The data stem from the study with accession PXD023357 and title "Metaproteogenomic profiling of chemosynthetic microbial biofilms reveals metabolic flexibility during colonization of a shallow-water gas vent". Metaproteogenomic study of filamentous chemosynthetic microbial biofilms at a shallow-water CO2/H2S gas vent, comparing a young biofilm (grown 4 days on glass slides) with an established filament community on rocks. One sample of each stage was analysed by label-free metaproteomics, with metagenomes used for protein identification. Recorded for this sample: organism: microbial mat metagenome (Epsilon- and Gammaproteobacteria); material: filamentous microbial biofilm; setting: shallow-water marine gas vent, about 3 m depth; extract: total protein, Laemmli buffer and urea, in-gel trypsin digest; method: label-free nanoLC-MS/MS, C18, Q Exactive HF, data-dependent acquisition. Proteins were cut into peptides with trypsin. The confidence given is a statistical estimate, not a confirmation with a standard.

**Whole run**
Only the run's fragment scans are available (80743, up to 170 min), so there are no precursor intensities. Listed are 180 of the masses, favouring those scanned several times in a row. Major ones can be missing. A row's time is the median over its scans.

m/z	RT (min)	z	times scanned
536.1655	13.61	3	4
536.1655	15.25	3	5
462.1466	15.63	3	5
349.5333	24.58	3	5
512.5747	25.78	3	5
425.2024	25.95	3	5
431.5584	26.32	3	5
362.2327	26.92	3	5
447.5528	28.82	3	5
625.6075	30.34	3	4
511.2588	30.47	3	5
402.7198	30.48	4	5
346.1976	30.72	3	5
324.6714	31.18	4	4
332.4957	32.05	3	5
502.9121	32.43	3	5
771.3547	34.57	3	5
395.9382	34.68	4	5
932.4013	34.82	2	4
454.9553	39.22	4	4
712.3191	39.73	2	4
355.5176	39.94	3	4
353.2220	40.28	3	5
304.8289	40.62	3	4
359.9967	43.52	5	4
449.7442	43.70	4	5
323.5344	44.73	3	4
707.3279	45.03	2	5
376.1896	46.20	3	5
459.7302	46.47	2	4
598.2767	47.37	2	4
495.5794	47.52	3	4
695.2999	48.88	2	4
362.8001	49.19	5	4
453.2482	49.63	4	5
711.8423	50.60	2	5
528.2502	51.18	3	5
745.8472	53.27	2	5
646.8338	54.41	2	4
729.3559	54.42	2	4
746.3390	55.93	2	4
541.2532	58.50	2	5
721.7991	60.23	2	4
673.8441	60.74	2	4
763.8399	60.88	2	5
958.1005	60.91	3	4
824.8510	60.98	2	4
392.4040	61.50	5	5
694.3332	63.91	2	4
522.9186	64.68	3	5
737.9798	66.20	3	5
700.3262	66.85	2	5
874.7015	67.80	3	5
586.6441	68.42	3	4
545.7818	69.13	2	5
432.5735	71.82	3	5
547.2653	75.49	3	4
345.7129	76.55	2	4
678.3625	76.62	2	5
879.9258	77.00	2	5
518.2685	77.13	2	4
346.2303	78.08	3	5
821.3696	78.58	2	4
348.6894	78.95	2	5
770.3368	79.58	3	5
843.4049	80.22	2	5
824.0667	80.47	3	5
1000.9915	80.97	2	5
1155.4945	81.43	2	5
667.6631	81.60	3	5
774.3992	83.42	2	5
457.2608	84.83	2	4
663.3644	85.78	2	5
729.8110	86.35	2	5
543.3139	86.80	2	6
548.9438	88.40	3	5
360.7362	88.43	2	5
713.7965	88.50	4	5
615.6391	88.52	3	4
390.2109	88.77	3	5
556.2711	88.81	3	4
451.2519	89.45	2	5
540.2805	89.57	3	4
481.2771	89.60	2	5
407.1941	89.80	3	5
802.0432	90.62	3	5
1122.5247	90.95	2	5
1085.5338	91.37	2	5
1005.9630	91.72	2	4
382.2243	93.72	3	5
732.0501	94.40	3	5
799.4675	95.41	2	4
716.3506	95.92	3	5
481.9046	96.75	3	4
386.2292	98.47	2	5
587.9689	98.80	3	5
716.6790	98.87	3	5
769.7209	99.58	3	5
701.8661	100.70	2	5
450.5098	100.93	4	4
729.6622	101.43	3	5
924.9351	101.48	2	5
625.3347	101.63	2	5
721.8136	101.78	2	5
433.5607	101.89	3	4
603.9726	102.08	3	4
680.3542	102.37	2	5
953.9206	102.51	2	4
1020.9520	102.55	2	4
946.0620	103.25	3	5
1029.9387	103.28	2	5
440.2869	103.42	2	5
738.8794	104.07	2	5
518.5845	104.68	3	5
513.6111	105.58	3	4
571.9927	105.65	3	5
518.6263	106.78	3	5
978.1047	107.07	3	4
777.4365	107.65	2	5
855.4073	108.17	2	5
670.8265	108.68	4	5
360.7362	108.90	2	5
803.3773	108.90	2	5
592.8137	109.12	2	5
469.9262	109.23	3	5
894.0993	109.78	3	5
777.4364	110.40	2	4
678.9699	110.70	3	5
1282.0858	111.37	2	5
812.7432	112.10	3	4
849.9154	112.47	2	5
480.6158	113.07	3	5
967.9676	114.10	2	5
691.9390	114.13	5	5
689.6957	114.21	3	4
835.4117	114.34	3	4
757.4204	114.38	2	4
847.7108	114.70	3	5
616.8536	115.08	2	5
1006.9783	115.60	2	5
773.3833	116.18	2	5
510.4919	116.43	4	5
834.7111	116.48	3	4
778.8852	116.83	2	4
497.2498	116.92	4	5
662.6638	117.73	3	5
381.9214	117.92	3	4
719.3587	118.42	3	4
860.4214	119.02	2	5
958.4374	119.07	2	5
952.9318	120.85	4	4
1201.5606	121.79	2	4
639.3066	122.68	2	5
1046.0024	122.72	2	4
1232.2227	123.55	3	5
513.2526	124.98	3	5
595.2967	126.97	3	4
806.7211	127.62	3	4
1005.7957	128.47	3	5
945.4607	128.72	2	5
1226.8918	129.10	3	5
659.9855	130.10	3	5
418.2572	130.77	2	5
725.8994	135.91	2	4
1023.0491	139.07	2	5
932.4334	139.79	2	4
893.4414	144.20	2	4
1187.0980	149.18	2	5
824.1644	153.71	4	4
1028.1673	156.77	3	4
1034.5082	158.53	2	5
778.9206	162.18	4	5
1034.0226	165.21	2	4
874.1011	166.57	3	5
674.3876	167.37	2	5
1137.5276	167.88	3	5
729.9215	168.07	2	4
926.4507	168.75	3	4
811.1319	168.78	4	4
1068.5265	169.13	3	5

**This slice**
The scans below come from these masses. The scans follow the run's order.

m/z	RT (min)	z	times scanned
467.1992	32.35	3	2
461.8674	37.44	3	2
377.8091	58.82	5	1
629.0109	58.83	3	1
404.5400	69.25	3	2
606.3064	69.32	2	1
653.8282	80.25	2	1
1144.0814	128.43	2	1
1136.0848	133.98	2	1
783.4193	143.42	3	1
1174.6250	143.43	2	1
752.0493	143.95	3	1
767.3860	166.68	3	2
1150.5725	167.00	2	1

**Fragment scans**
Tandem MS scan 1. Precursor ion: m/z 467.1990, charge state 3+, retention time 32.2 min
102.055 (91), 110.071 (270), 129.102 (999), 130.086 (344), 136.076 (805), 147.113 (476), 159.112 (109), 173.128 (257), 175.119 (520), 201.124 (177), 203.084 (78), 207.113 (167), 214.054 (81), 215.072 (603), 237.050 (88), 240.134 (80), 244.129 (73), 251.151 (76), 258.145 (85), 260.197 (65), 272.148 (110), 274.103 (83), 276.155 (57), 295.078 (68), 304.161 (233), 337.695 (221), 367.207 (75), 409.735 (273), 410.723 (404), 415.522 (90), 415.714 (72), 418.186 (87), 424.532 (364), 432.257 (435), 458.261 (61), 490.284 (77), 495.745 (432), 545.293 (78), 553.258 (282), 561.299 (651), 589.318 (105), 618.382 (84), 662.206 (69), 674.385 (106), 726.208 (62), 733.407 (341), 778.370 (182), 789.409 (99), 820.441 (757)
Proposed peptide: M(+15.99)M(+15.99)DSNDLEKER, probability 0.99
Peak labels: [(102.055, "immonium E"), (175.119, "y1"), (272.148, "y4-H2O^2+"), (295.078, "b2"), (304.161, "y2"), (337.695, "y5^2+"), (418.186, "y10^3+"), (432.257, "y3"), (495.745, "y8^2+"), (553.258, "y9^2+"), (561.299, "y4"), (662.206, "b6-CH4SO"), (674.385, "y5"), (726.208, "b6"), (789.409, "y6")]

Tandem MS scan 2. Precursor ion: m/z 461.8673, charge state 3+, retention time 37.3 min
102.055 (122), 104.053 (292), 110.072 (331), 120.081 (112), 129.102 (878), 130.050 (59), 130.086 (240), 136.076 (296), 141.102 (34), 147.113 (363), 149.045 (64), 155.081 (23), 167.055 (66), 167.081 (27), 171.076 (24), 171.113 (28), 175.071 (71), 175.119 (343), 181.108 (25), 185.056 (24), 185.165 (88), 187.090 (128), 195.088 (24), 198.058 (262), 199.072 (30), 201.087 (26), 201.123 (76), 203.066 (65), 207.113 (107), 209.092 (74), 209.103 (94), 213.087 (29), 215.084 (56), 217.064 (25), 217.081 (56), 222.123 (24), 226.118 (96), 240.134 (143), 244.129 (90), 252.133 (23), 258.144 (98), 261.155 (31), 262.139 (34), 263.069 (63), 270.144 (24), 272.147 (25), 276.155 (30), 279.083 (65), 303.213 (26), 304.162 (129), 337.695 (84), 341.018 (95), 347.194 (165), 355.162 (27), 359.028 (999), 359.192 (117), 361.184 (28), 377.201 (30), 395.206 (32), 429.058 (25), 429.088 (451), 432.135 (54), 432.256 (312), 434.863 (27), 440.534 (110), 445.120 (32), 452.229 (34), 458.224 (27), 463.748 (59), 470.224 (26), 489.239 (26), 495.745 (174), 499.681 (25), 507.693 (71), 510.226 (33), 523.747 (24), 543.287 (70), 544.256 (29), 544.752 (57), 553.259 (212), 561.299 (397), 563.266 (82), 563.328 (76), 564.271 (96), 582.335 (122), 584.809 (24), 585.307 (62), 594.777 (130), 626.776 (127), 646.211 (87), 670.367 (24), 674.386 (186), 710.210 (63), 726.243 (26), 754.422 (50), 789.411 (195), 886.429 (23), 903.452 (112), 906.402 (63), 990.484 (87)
Relative to scan 1, this peptide measures about 16.00 Da lighter. The peaks in common include that scan's y2, y3, y4, y5, y5^2+, y6, y8^2+ and y9^2+. Moved by the same mass: that scan's b2 to 279.083, b6 to 710.210.
Proposed peptide: MM(+15.99)DSNDLEKER, probability 0.90; alternatively M(+15.99)MDSNDLEKER, probability 0.10
These differ only in where the modification sits.
Peak labels, taking the likeliest candidate: [(102.055, "immonium E"), (104.053, "immonium M"), (175.119, "y1"), (215.084, "b2-CH4SO"), (272.147, "y4-H2O^2+"), (279.083, "b2"), (304.162, "y2"), (337.695, "y5^2+"), (395.206, "y6^2+"), (432.135, "internal DSND"), (432.256, "y3"), (440.534, "parent-CH4SO^3+"), (452.229, "y7^2+"), (495.745, "y8^2+"), (543.287, "y4-H2O"), (544.256, "y9-H2O^2+"), (553.259, "y9^2+"), (561.299, "y4"), (594.777, "y10-CH4SO^2+"), (626.776, "y10^2+"), (646.211, "b6-CH4SO"), (674.386, "y5"), (710.210, "b6"), (789.411, "y6"), (886.429, "y7-NH3"), (903.452, "y7"), (990.484, "y8")]

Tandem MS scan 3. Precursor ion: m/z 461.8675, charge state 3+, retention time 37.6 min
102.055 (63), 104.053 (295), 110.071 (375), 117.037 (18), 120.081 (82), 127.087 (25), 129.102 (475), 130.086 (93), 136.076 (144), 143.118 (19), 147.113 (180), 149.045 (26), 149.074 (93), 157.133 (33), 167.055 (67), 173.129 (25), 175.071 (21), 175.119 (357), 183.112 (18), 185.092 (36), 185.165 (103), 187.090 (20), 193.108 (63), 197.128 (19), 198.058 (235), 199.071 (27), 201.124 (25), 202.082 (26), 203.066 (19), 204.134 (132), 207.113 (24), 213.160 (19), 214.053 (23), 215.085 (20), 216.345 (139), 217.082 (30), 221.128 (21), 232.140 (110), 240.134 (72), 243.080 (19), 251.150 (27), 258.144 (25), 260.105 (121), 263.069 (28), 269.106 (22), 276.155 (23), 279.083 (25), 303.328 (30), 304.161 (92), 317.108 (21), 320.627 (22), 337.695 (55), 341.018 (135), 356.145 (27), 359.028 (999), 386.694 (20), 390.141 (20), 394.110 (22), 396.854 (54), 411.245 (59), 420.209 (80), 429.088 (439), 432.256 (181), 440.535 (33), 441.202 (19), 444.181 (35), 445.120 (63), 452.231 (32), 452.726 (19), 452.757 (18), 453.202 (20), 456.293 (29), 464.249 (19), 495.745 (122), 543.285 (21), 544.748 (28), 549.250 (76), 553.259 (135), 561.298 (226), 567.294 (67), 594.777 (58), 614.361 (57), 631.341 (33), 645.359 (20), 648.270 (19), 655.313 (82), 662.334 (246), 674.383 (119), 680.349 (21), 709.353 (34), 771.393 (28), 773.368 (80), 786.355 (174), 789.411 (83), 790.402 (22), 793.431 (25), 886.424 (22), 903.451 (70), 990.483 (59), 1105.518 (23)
The same precursor as scan 2 and at about the same time. A modification may sit on another residue here, which would move the fragments between the two sites. Shared peaks include scan 2's y5, y5^2+, y6, y7, y7^2+, y8, y8^2+ and y9^2+.
Proposed peptide: M(+15.99)MDSNDLEKER, probability 0.60; alternatively MM(+15.99)DSNDLEKER, probability 0.35
These differ only in where the modification sits.
Peak labels, taking the likeliest candidate: [(102.055, "immonium E"), (104.053, "immonium M"), (175.119, "y1"), (215.085, "b2-CH4SO"), (279.083, "b2"), (304.161, "y2"), (317.108, "internal DSN"), (337.695, "y5^2+"), (386.694, "y6-NH3^2+"), (394.110, "b3"), (432.256, "y3"), (440.535, "parent-CH4SO^3+"), (452.231, "y7^2+"), (495.745, "y8^2+"), (543.285, "y4-H2O"), (544.748, "y9-NH3^2+"), (553.259, "y9^2+"), (561.298, "y4"), (674.383, "y5"), (771.393, "y6-H2O"), (789.411, "y6"), (886.424, "y7-NH3"), (903.451, "y7"), (990.483, "y8"), (1105.518, "y9")]

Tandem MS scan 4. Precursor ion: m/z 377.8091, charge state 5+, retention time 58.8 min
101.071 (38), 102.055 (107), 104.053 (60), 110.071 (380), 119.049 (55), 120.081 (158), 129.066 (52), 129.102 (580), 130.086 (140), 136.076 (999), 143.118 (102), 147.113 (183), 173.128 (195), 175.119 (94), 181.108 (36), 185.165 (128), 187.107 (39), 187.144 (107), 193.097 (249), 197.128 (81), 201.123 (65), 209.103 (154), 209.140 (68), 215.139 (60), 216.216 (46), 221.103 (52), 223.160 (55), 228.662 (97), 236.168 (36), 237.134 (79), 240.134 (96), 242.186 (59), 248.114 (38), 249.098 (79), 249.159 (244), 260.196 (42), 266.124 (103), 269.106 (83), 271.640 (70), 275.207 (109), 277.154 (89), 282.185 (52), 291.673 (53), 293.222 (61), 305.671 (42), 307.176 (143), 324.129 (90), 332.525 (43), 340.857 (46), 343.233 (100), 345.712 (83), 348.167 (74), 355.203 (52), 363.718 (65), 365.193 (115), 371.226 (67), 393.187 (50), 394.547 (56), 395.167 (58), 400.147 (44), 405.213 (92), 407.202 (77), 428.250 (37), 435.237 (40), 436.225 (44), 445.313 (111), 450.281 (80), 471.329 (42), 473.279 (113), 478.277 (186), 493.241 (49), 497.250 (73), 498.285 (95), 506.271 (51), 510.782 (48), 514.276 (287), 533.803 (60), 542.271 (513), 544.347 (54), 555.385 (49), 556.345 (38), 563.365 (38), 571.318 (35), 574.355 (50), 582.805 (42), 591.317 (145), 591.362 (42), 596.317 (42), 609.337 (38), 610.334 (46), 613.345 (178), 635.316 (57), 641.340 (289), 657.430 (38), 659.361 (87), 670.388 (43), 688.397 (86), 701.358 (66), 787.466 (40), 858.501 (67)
Proposed peptide: LKELGYDAHAVNEGLKK, probability 0.99
Peak labels: [(102.055, "immonium E"), (110.071, "immonium H"), (129.102, "y1-H2O"), (130.086, "y1-NH3"), (136.076, "immonium Y"), (147.113, "y1"), (223.160, "y4^2+"), (242.186, "b2"), (275.207, "y2"), (324.129, "internal DAH"), (332.525, "y9^3+"), (343.233, "a3"), (371.226, "b3"), (394.547, "y11^3+"), (395.167, "internal DAHA"), (428.250, "internal KELG"), (445.313, "y4"), (498.285, "y9^2+"), (533.803, "y10^2+"), (556.345, "y5-H2O"), (574.355, "y5"), (582.805, "y11-NH3^2+"), (591.317, "y11^2+"), (670.388, "y6-H2O"), (688.397, "y6"), (701.358, "y13^2+"), (787.466, "y7"), (858.501, "y8")]

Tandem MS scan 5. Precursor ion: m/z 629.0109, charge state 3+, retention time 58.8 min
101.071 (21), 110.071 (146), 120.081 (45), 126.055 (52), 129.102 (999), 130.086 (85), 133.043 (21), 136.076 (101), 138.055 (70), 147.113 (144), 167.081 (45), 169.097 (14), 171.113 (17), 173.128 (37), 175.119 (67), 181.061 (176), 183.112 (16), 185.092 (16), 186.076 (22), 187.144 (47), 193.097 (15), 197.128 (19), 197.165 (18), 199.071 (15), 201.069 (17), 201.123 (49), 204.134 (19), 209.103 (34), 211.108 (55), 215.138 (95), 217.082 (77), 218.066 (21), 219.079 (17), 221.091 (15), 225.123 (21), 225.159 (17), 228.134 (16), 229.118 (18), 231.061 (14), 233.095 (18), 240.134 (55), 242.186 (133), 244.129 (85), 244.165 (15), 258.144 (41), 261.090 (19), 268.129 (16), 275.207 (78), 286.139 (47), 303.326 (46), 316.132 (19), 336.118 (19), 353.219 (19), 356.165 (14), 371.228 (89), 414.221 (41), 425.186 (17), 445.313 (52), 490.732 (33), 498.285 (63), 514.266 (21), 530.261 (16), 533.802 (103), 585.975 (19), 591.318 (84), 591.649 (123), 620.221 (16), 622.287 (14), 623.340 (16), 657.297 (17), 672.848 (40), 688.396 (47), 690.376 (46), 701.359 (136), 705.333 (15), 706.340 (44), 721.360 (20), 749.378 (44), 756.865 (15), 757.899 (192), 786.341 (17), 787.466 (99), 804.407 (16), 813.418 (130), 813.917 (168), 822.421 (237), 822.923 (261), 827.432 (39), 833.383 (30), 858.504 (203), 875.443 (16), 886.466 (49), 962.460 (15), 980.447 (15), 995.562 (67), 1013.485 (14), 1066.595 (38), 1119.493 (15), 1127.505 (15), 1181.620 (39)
Same neutral mass as scan 4, in a different charge state and at about the same time. The peaks in common include scan 4's y4, y6, y7, y8, y9^2+, y10^2+, y11^2+ and y13^2+.
Proposed peptide: LKELGYDAHAVNEGLKK, probability 0.99
Peak labels: [(110.071, "immonium H"), (129.102, "y1-H2O"), (130.086, "y1-NH3"), (136.076, "immonium Y"), (147.113, "y1"), (171.113, "internal LG"), (193.097, "internal GY-CO"), (209.103, "internal AH"), (221.091, "internal GY"), (225.159, "b2-NH3"), (240.134, "internal KE-H2O"), (242.186, "b2"), (258.144, "internal KE"), (275.207, "y2"), (336.118, "internal GYD"), (353.219, "b3-H2O"), (371.228, "b3"), (445.313, "y4"), (498.285, "y9^2+"), (514.266, "b9^2+"), (533.802, "y10^2+"), (591.318, "y11^2+"), (623.340, "parent-NH3^3+"), (672.848, "y12^2+"), (688.396, "y6"), (701.359, "y13^2+"), (757.899, "y14^2+"), (787.466, "y7"), (813.418, "y15-H2O^2+"), (813.917, "y15-H2O^2+ iso1"), (822.421, "y15^2+"), (822.923, "y15^2+ iso1"), (858.504, "y8"), (886.466, "y16^2+"), (995.562, "y9"), (1066.595, "y10"), (1181.620, "y11")]

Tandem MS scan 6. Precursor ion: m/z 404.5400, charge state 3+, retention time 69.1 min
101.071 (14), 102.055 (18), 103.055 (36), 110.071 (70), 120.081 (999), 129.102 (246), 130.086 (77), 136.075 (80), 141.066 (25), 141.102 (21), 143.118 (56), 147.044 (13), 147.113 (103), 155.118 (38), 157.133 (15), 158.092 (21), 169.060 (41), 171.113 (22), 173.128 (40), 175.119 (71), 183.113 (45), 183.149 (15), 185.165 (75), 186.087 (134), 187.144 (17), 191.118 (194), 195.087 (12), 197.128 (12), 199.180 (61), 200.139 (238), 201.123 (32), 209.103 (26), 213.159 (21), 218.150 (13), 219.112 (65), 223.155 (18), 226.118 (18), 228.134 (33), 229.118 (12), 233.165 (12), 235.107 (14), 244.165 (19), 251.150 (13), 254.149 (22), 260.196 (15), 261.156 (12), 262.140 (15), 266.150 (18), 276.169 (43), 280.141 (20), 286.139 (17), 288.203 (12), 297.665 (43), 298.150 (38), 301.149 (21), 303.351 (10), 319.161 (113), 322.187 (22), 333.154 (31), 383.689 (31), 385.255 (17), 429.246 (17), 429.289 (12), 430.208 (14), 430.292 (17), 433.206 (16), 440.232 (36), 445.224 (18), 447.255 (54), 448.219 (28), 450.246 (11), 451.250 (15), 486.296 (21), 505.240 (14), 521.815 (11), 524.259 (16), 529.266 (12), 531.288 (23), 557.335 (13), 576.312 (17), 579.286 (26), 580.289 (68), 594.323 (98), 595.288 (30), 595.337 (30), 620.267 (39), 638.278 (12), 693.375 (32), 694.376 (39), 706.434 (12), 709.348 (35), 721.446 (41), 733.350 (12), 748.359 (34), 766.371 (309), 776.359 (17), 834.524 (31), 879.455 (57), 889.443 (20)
Proposed peptide: FANLGDFKGDK, probability 0.99
Peak labels: [(120.081, "immonium F"), (129.102, "y1-H2O"), (130.086, "y1-NH3"), (143.118, "internal LG-CO"), (147.113, "y1"), (158.092, "internal AN-CO"), (171.113, "internal LG"), (186.087, "internal AN"), (191.118, "a2"), (200.139, "internal NL-CO"), (219.112, "b2"), (228.134, "internal NL"), (262.140, "y2"), (276.169, "internal FK"), (286.139, "internal LGD"), (297.665, "y5^2+"), (301.149, "y3-H2O"), (319.161, "y3"), (333.154, "b3"), (383.689, "y7^2+"), (429.246, "y4-H2O"), (433.206, "internal LGDF"), (440.232, "y8^2+"), (447.255, "y4"), (448.219, "internal GDFK"), (524.259, "y10-NH3^2+"), (576.312, "y5-H2O"), (594.323, "y5"), (709.348, "y6"), (748.359, "y7-H2O"), (766.371, "y7"), (879.455, "y8")]

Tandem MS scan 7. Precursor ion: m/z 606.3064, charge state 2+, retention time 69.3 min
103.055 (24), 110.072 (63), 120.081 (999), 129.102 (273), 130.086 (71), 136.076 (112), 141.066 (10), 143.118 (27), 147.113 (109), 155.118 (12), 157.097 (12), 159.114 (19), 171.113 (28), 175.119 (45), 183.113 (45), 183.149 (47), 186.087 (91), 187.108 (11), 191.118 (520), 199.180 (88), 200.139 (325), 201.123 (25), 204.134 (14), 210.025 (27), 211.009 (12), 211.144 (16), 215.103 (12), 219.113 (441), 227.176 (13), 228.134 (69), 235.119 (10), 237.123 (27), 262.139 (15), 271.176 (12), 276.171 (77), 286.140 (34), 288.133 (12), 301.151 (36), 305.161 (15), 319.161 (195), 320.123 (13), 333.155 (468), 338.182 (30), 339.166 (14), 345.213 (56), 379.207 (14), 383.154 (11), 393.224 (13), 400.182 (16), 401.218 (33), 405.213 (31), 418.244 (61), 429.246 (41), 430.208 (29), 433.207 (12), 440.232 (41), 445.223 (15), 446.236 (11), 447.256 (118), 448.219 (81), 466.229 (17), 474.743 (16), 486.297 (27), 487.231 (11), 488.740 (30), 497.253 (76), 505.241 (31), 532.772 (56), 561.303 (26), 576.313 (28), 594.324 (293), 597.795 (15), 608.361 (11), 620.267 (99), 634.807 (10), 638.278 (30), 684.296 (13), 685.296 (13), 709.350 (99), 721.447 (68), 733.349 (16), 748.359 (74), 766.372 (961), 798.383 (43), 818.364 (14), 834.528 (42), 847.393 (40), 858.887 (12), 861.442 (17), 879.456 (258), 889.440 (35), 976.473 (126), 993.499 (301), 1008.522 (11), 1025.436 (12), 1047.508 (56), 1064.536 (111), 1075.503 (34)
Same neutral mass as scan 6, at another charge and at about the same time. Shared peaks include that scan's y2, y3, y4, y5, y6, y7, y8 and y8^2+.
Proposed peptide: FANLGDFKGDK, probability 0.99
Peak labels: [(120.081, "immonium F"), (129.102, "y1-H2O"), (130.086, "y1-NH3"), (143.118, "internal LG-CO"), (147.113, "y1"), (171.113, "internal LG"), (186.087, "internal AN"), (191.118, "a2"), (200.139, "internal NL-CO"), (219.113, "b2"), (228.134, "internal NL"), (262.139, "y2"), (276.171, "internal FK"), (286.140, "internal LGD"), (301.151, "y3-H2O"), (305.161, "a3"), (319.161, "y3"), (320.123, "internal GDF"), (333.155, "b3"), (400.182, "internal NLGD"), (418.244, "a4"), (429.246, "y4-H2O"), (433.207, "internal LGDF"), (440.232, "y8^2+"), (446.236, "b4"), (447.256, "y4"), (448.219, "internal GDFK"), (488.740, "y9-NH3^2+"), (497.253, "y9^2+"), (532.772, "y10^2+"), (576.313, "y5-H2O"), (594.324, "y5"), (597.795, "parent-NH3^2+"), (709.350, "y6"), (748.359, "y7-H2O"), (766.372, "y7"), (861.442, "y8-H2O"), (879.456, "y8"), (976.473, "y9-NH3"), (993.499, "y9"), (1064.536, "y10")]

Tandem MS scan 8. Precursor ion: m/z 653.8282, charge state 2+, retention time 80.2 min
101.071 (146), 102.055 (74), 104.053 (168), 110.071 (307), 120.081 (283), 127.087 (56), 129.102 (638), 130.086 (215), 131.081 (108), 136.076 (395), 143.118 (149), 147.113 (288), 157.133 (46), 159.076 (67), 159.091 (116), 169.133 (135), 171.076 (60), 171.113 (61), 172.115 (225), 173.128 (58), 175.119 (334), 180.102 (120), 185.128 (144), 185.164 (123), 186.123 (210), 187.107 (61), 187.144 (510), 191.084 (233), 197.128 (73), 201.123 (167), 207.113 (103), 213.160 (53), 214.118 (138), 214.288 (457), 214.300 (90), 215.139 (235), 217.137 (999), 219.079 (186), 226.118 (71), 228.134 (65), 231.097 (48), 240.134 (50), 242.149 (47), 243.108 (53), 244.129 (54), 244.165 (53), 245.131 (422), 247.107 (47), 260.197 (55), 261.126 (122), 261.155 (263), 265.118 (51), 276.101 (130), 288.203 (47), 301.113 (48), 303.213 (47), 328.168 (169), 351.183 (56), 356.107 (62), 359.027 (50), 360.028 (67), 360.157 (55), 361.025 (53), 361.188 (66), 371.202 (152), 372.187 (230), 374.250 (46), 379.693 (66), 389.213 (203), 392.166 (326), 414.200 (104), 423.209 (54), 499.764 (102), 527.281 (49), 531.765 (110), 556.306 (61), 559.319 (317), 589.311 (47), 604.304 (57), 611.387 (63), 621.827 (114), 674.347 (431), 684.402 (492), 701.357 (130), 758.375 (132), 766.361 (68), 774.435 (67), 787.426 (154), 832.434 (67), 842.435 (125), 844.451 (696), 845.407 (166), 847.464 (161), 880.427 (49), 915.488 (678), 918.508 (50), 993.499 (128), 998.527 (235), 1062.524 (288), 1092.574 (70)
Proposed peptide: MLM(+15.99)AGLDGIQNK, probability 0.99
Peak labels: [(101.071, "immonium Q"), (104.053, "immonium M"), (129.102, "y1-H2O"), (130.086, "y1-NH3"), (147.113, "y1"), (217.137, "a2"), (242.149, "internal AGL"), (244.129, "y2-NH3"), (245.131, "b2"), (261.155, "y2"), (276.101, "internal M(+15.99)AG"), (328.168, "b3-CH4SO"), (371.202, "y3-H2O"), (372.187, "y3-NH3"), (389.213, "y3"), (392.166, "b3"), (414.200, "internal DGIQ"), (499.764, "y10-CH4SO^2+"), (531.765, "y10^2+"), (559.319, "y5"), (621.827, "parent-CH4SO^2+"), (674.347, "y6"), (787.426, "y7"), (844.451, "y8"), (915.488, "y9"), (998.527, "y10-CH4SO"), (1062.524, "y10")]

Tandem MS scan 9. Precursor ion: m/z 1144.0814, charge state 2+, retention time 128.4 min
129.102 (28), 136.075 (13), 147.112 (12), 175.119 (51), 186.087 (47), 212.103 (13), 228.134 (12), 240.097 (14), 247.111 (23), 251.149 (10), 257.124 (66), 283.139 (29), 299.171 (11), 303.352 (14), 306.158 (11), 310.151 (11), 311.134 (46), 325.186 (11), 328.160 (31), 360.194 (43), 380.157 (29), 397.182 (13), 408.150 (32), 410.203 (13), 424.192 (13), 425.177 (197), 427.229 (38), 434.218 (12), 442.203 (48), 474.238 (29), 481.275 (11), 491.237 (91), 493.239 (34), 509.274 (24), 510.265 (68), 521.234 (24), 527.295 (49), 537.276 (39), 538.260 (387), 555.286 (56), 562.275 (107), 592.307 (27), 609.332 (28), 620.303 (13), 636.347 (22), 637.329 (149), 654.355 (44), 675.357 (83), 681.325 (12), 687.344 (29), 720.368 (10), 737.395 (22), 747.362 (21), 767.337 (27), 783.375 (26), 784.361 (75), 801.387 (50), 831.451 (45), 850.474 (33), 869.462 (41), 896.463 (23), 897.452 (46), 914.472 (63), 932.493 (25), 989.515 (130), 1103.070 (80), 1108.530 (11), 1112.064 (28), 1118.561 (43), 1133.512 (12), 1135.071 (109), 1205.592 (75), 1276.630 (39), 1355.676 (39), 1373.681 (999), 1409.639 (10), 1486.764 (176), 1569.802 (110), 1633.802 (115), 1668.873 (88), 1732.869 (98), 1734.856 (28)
Proposed peptide: QGAANIVM(+15.99)LPASDGTGIIAGGAMR, probability 0.99
Peak labels: [(175.119, "y1"), (186.087, "b2"), (228.134, "internal NI"), (240.097, "b3-NH3"), (247.111, "internal VM(+15.99)"), (257.124, "b3"), (299.171, "internal ANI"), (306.158, "y2"), (310.151, "b4-H2O"), (311.134, "b4-NH3"), (328.160, "b4"), (360.194, "internal IVM(+15.99)"), (424.192, "b5-H2O"), (425.177, "b5-NH3"), (434.218, "y4"), (442.203, "b5"), (474.238, "internal NIVM(+15.99)"), (491.237, "y5"), (527.295, "a6"), (537.276, "b6-H2O"), (538.260, "b6-NH3"), (555.286, "b6"), (562.275, "y6"), (636.347, "b7-H2O"), (637.329, "b7-NH3"), (654.355, "b7"), (675.357, "y7"), (687.344, "y15^2+"), (737.395, "b8-CH4SO"), (783.375, "b8-H2O"), (784.361, "b8-NH3"), (801.387, "b8"), (850.474, "b9-CH4SO"), (896.463, "b9-H2O"), (897.452, "b9-NH3"), (914.472, "b9"), (1118.561, "y12"), (1135.071, "parent-H2O^2+"), (1205.592, "y13"), (1276.630, "y14"), (1355.676, "y15-H2O"), (1373.681, "y15"), (1486.764, "y16"), (1569.802, "y17-CH4SO"), (1633.802, "y17"), (1668.873, "y18-CH4SO"), (1732.869, "y18")]

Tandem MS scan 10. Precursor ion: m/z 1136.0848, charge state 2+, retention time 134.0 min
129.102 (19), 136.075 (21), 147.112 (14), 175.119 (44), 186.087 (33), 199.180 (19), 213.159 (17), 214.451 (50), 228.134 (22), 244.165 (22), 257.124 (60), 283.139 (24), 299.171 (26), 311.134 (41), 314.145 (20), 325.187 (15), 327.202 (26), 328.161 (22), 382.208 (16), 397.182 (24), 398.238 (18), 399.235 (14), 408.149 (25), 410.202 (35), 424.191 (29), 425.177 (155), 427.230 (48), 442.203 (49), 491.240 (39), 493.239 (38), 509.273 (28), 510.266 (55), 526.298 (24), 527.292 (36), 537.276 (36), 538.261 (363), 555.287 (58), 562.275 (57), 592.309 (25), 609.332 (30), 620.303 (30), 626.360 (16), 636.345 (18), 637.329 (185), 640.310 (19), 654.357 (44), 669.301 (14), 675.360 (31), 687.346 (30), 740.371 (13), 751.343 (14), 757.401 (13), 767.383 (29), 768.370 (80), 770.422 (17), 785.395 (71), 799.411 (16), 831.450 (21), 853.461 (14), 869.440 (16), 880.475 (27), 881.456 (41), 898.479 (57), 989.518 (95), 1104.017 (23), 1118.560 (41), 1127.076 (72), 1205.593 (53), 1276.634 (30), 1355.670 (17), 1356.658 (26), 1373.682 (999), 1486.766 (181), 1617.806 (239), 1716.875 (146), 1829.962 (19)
Relative to scan 9, the neutral mass is about 15.99 Da lighter. Shared peaks include that scan's y6, y7, y12, y13, y14, y15, y15^2+ and y16. Moved by the same mass: that scan's b8 to 785.395, b9 to 898.479, y17 to 1617.806, y18 to 1716.875.
Proposed peptide: QGAANIVMLPASDGTGIIAGGAMR, probability 0.99
Peak labels: [(175.119, "y1"), (186.087, "b2"), (213.159, "internal IV"), (228.134, "internal NI"), (257.124, "b3"), (299.171, "internal ANI"), (311.134, "b4-NH3"), (314.145, "internal GAAN"), (327.202, "internal NIV"), (328.161, "b4"), (398.238, "internal ANIV"), (424.191, "b5-H2O"), (425.177, "b5-NH3"), (442.203, "b5"), (491.240, "y5"), (527.292, "a6"), (537.276, "b6-H2O"), (538.261, "b6-NH3"), (555.287, "b6"), (562.275, "y6"), (626.360, "a7"), (636.345, "b7-H2O"), (637.329, "b7-NH3"), (654.357, "b7"), (675.360, "y7"), (687.346, "y15^2+"), (757.401, "a8"), (767.383, "b8-H2O"), (768.370, "b8-NH3"), (785.395, "b8"), (880.475, "b9-H2O"), (881.456, "b9-NH3"), (898.479, "b9"), (1118.560, "y12"), (1127.076, "parent-H2O^2+"), (1205.593, "y13"), (1276.634, "y14"), (1355.670, "y15-H2O"), (1356.658, "y15-NH3"), (1373.682, "y15"), (1486.766, "y16"), (1617.806, "y17"), (1716.875, "y18"), (1829.962, "y19")]

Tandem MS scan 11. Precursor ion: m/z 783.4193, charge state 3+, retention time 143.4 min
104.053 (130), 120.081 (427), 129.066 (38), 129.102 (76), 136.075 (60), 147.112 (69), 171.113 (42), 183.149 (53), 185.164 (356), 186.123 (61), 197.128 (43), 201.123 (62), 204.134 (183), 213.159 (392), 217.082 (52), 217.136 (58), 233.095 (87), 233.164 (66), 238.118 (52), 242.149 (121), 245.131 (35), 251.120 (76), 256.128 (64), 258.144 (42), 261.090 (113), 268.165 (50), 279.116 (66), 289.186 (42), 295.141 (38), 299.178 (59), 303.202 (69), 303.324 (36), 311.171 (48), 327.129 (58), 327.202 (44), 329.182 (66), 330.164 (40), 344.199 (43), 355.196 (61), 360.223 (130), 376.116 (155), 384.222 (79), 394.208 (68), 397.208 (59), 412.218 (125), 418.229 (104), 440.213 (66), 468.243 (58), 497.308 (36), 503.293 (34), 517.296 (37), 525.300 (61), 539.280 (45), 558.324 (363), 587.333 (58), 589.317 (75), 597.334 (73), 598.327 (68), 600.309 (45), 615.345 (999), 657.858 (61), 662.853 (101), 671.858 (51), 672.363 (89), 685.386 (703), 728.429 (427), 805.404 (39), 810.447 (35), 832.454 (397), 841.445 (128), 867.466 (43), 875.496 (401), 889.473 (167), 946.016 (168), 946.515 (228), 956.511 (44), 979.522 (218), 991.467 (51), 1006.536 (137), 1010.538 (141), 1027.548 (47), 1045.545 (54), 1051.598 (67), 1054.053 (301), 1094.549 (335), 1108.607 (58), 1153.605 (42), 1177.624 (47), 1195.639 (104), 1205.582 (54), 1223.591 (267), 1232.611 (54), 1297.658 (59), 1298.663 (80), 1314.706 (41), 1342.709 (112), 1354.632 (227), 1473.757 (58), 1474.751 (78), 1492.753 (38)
Proposed peptide: AGLSELNRPIGSFMFLGPTGVGK, probability 0.99
Peak labels: [(104.053, "immonium M"), (120.081, "immonium F"), (129.066, "b2"), (129.102, "y1-H2O"), (147.112, "y1"), (171.113, "internal GL"), (186.123, "y2-H2O"), (201.123, "internal LS"), (204.134, "y2"), (217.082, "internal SE"), (238.118, "internal GPT-H2O"), (242.149, "b3"), (251.120, "internal FM-CO"), (256.128, "internal GPT"), (258.144, "internal GLS"), (268.165, "internal PIG"), (279.116, "internal FM"), (303.202, "y3"), (311.171, "b4-H2O"), (329.182, "b4"), (330.164, "internal LSE"), (355.196, "internal PIGS"), (360.223, "y4"), (412.218, "internal PTGVG"), (440.213, "b5-H2O"), (517.296, "b10-H2O^2+"), (558.324, "y6"), (589.317, "b12-H2O^2+"), (597.334, "y7-H2O"), (598.327, "b12^2+"), (615.345, "y7"), (662.853, "b13-H2O^2+"), (671.858, "b13^2+"), (728.429, "y8"), (832.454, "y16^2+"), (841.445, "b8"), (875.496, "y9"), (889.473, "y17^2+"), (946.016, "y18^2+"), (946.515, "y18^2+ iso1"), (1006.536, "y10"), (1010.538, "y19^2+"), (1045.545, "y20-NH3^2+"), (1054.053, "y20^2+"), (1108.607, "b11"), (1153.605, "y11"), (1177.624, "b12-H2O"), (1195.639, "b12"), (1297.658, "y13"), (1298.663, "y13 iso1"), (1314.706, "a13"), (1342.709, "b13"), (1473.757, "b14"), (1474.751, "b14 iso1")]

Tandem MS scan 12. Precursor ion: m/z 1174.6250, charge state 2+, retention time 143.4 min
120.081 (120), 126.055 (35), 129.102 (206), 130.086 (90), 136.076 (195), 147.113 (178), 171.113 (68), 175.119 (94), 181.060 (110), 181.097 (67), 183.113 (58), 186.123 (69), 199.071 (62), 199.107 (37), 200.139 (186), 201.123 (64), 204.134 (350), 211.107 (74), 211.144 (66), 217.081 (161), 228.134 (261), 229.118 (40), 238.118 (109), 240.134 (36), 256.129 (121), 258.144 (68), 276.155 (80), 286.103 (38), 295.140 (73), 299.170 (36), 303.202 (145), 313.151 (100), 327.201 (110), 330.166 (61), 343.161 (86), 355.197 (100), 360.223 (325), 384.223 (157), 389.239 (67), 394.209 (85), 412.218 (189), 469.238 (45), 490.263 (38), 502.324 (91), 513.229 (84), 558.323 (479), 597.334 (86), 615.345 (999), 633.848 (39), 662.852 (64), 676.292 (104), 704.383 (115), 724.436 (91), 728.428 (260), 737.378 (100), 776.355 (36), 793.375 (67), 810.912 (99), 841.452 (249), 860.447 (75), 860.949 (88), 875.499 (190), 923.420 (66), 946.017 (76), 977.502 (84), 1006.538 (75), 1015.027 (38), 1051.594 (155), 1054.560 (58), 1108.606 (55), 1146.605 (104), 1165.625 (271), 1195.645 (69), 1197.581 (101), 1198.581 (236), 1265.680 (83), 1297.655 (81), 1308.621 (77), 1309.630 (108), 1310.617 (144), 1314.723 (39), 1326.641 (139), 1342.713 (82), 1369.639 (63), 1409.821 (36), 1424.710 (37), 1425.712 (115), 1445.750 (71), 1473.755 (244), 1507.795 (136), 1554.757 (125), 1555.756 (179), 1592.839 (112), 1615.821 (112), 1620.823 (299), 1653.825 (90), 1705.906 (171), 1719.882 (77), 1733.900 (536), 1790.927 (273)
The same neutral mass as scan 11, in a different charge state and at about the same time. Recurring here: scan 11's y4, y6, y7, y8, y9, y10, y13 and y18^2+.
Proposed peptide: AGLSELNRPIGSFMFLGPTGVGK, probability 0.99
Peak labels: [(120.081, "immonium F"), (129.102, "y1-H2O"), (130.086, "y1-NH3"), (147.113, "y1"), (171.113, "internal GL"), (181.097, "internal PT-H2O"), (183.113, "internal LS-H2O"), (186.123, "y2-H2O"), (199.071, "internal SE-H2O"), (199.107, "internal PT"), (200.139, "internal LN-CO"), (201.123, "internal LS"), (204.134, "y2"), (211.144, "internal PI"), (217.081, "internal SE"), (228.134, "internal LN"), (238.118, "internal GPT-H2O"), (240.134, "internal GLS-H2O"), (256.129, "internal GPT"), (258.144, "internal GLS"), (303.202, "y3"), (313.151, "internal GPTG"), (330.166, "internal LSE"), (355.197, "internal PIGS"), (360.223, "y4"), (412.218, "internal PTGVG"), (558.323, "y6"), (597.334, "y7-H2O"), (615.345, "y7"), (662.852, "b13-H2O^2+"), (728.428, "y8"), (737.378, "b14^2+"), (810.912, "b15^2+"), (841.452, "b8"), (875.499, "y9"), (946.017, "y18^2+"), (1006.538, "y10"), (1051.594, "b10"), (1108.606, "b11"), (1165.625, "parent-H2O^2+"), (1195.645, "b12"), (1297.655, "y13"), (1314.723, "a13"), (1342.713, "b13"), (1445.750, "a14"), (1473.755, "b14"), (1507.795, "y15"), (1620.823, "b15"), (1705.906, "a16"), (1733.900, "b16"), (1790.927, "b17")]

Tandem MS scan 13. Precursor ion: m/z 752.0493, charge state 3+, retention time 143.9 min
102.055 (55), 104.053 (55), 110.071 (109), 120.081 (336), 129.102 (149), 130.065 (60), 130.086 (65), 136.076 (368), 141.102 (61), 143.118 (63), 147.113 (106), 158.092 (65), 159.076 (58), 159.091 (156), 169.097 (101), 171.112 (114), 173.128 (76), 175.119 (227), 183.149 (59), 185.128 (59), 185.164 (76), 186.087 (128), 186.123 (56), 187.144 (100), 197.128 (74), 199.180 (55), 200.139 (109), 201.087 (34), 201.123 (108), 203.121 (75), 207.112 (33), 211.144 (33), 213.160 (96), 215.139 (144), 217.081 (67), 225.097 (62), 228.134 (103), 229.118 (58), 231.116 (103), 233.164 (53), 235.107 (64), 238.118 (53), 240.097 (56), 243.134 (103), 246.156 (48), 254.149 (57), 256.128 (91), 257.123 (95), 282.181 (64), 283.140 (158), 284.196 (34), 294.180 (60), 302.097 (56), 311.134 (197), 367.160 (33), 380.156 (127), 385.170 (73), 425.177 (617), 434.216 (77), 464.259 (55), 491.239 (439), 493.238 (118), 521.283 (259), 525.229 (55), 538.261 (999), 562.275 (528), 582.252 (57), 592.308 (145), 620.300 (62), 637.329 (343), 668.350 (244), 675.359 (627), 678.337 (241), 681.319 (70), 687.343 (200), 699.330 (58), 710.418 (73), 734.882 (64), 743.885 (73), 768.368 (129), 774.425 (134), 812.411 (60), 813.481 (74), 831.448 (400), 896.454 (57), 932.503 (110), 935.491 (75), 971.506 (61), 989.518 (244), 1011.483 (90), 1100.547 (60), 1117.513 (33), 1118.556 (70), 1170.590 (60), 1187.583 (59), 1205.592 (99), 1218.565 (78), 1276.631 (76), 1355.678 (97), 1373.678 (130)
Relative to scan 10, this peptide measures about 17.03 Da lighter. Recurring here: that scan's y5, y6, y7, y12, y13, y14, y15 and y15^2+. Shifted by that mass: scan 10's b3 to 240.097, b4 to 311.134, b5 to 425.177, b6 to 538.261, b7 to 637.329.
Proposed peptide: (-17.03)-QGAANIVMLPASDGTGIIAGGAMR, probability 0.99
Peak labels: [(104.053, "immonium M"), (141.102, "internal PA-CO"), (143.118, "internal GI-CO"), (158.092, "y1-NH3"), (159.076, "internal AS"), (169.097, "internal PA"), (171.112, "internal GI"), (175.119, "y1"), (183.149, "internal LP-CO"), (185.128, "internal IA"), (185.164, "internal IV-CO"), (186.087, "internal AN"), (200.139, "internal NI-CO"), (203.121, "internal VM-CO"), (211.144, "internal LP"), (213.160, "internal IV"), (228.134, "internal NI"), (231.116, "internal VM"), (238.118, "internal PAS-H2O"), (240.097, "b3"), (256.128, "internal PAS"), (257.123, "internal AAN"), (282.181, "internal LPA"), (283.140, "a4"), (284.196, "internal GII"), (311.134, "b4"), (425.177, "b5"), (434.216, "y4"), (491.239, "y5"), (538.261, "b6"), (562.275, "y6"), (620.300, "b7-NH3"), (637.329, "b7"), (675.359, "y7"), (678.337, "y15-H2O^2+"), (687.343, "y15^2+"), (734.882, "y16-H2O^2+"), (743.885, "y16^2+"), (768.368, "b8"), (1100.547, "y12-H2O"), (1118.556, "y12"), (1187.583, "y13-H2O"), (1205.592, "y13"), (1276.631, "y14"), (1355.678, "y15-H2O"), (1373.678, "y15")]

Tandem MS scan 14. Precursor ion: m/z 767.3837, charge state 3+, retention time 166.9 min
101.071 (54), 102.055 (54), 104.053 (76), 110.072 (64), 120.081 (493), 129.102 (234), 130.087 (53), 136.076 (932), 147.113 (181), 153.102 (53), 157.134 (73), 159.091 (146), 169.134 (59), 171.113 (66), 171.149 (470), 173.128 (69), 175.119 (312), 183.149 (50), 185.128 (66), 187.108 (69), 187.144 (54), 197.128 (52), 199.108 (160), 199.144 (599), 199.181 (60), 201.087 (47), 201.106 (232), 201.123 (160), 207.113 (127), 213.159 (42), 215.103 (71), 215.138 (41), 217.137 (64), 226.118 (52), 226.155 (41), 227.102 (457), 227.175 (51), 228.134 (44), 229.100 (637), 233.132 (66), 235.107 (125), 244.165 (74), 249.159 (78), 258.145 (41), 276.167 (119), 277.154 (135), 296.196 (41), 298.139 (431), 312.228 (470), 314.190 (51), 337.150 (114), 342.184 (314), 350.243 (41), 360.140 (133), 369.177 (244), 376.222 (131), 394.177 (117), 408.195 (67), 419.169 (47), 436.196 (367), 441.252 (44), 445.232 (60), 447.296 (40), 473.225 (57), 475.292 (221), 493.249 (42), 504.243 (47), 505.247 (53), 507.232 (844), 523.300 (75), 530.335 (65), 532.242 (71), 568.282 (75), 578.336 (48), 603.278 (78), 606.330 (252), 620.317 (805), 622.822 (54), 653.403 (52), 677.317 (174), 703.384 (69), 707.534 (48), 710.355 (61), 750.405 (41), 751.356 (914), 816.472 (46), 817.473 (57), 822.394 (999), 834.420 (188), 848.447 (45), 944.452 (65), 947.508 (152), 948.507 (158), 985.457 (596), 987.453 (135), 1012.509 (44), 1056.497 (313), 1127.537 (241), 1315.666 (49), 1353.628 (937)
Proposed peptide: VVLYMPMIPEAAYAMLAC(+57.02)TR, probability 0.99
Peak labels: [(102.055, "immonium E"), (104.053, "immonium M"), (136.076, "immonium Y"), (157.134, "internal LA-CO"), (171.149, "a2"), (175.119, "y1"), (185.128, "internal LA"), (199.108, "internal PE-CO"), (199.144, "b2"), (201.087, "internal EA"), (201.106, "internal MP-CO"), (207.113, "internal AY-CO"), (213.159, "internal VL"), (227.102, "internal PE"), (229.100, "internal MP"), (235.107, "internal AY"), (249.159, "internal LY-CO"), (276.167, "y2"), (277.154, "internal LY"), (298.139, "internal PEA"), (312.228, "b3"), (342.184, "internal PMI"), (360.140, "internal MPM"), (369.177, "internal PEAA"), (376.222, "internal VLY"), (408.195, "internal LYM"), (419.169, "y3-NH3"), (436.196, "y3"), (447.296, "a4"), (473.225, "internal MPMI"), (475.292, "b4"), (505.247, "internal LYMP"), (507.232, "y4"), (532.242, "internal PEAAY"), (568.282, "internal PMIPE"), (578.336, "a5"), (603.278, "internal PEAAYA"), (606.330, "b5"), (620.317, "y5"), (677.317, "y12^2+"), (703.384, "b6"), (751.356, "y6"), (822.394, "y7"), (834.420, "b7"), (947.508, "b8"), (948.507, "b8 iso1"), (985.457, "y8"), (1056.497, "y9"), (1127.537, "y10"), (1315.666, "b12"), (1353.628, "y12")]

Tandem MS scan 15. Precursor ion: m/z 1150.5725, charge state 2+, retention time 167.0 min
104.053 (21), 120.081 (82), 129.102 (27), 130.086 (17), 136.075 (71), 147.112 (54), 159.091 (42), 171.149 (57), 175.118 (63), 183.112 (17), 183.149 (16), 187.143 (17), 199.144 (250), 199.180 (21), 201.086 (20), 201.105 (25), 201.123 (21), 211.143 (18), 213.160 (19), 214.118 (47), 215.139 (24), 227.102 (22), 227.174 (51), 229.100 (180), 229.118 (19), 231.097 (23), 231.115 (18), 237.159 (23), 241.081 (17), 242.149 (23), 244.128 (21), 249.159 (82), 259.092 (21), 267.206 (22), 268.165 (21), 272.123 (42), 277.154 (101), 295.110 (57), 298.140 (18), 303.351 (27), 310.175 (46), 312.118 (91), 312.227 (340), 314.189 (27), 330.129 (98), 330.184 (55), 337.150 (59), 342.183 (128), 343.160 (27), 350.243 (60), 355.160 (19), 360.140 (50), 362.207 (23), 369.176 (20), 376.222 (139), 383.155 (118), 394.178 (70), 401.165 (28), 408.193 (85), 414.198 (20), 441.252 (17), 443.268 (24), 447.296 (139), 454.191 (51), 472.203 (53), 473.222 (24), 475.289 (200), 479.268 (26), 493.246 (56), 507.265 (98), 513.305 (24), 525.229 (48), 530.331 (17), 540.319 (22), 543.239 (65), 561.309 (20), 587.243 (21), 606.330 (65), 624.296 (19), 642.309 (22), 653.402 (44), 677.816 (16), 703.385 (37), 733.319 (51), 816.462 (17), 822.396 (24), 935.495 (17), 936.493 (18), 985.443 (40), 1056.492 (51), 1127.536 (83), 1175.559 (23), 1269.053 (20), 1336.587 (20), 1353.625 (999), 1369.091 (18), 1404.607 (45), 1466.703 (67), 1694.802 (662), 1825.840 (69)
Same neutral mass as scan 14, at another charge and at about the same time. Recurring here: that scan's b4, b5, b6, y1, y7, y9, y10 and y12.
Proposed peptide: VVLYMPMIPEAAYAMLAC(+57.02)TR, probability 0.99
Peak labels: [(104.053, "immonium M"), (136.075, "immonium Y"), (171.149, "a2"), (175.118, "y1"), (183.149, "internal IP-CO"), (199.144, "b2"), (201.086, "internal EA"), (201.105, "internal MP-CO"), (211.143, "internal IP"), (213.160, "internal VL"), (227.102, "internal PE"), (229.100, "internal MP"), (249.159, "internal LY-CO"), (272.123, "internal EAA"), (277.154, "internal LY"), (295.110, "internal YM"), (298.140, "internal PEA"), (312.227, "b3"), (342.183, "internal PMI"), (360.140, "internal MPM"), (369.176, "internal PEAA"), (376.222, "internal VLY"), (408.193, "internal LYM"), (447.296, "a4"), (473.222, "internal MPMI"), (475.289, "b4"), (507.265, "internal VLYM"), (606.330, "b5"), (703.385, "b6"), (822.396, "y7"), (1056.492, "y9"), (1127.536, "y10"), (1336.587, "y12-NH3"), (1353.625, "y12"), (1466.703, "y13"), (1694.802, "y15"), (1825.840, "y16")]

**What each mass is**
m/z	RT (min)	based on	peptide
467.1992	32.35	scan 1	M(+15.99)M(+15.99)DSNDLEKER
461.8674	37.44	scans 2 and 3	MM(+15.99)DSNDLEKER (site uncertain)
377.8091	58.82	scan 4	LKELGYDAHAVNEGLKK
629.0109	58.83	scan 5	LKELGYDAHAVNEGLKK
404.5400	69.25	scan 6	FANLGDFKGDK
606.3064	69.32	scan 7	FANLGDFKGDK
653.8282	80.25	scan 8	MLM(+15.99)AGLDGIQNK
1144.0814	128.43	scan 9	QGAANIVM(+15.99)LPASDGTGIIAGGAMR
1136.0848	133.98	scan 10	QGAANIVMLPASDGTGIIAGGAMR
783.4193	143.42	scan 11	AGLSELNRPIGSFMFLGPTGVGK
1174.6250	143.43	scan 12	AGLSELNRPIGSFMFLGPTGVGK
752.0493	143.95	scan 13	(-17.03)-QGAANIVMLPASDGTGIIAGGAMR
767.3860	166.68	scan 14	VVLYMPMIPEAAYAMLAC(+57.02)TR
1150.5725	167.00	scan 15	VVLYMPMIPEAAYAMLAC(+57.02)TR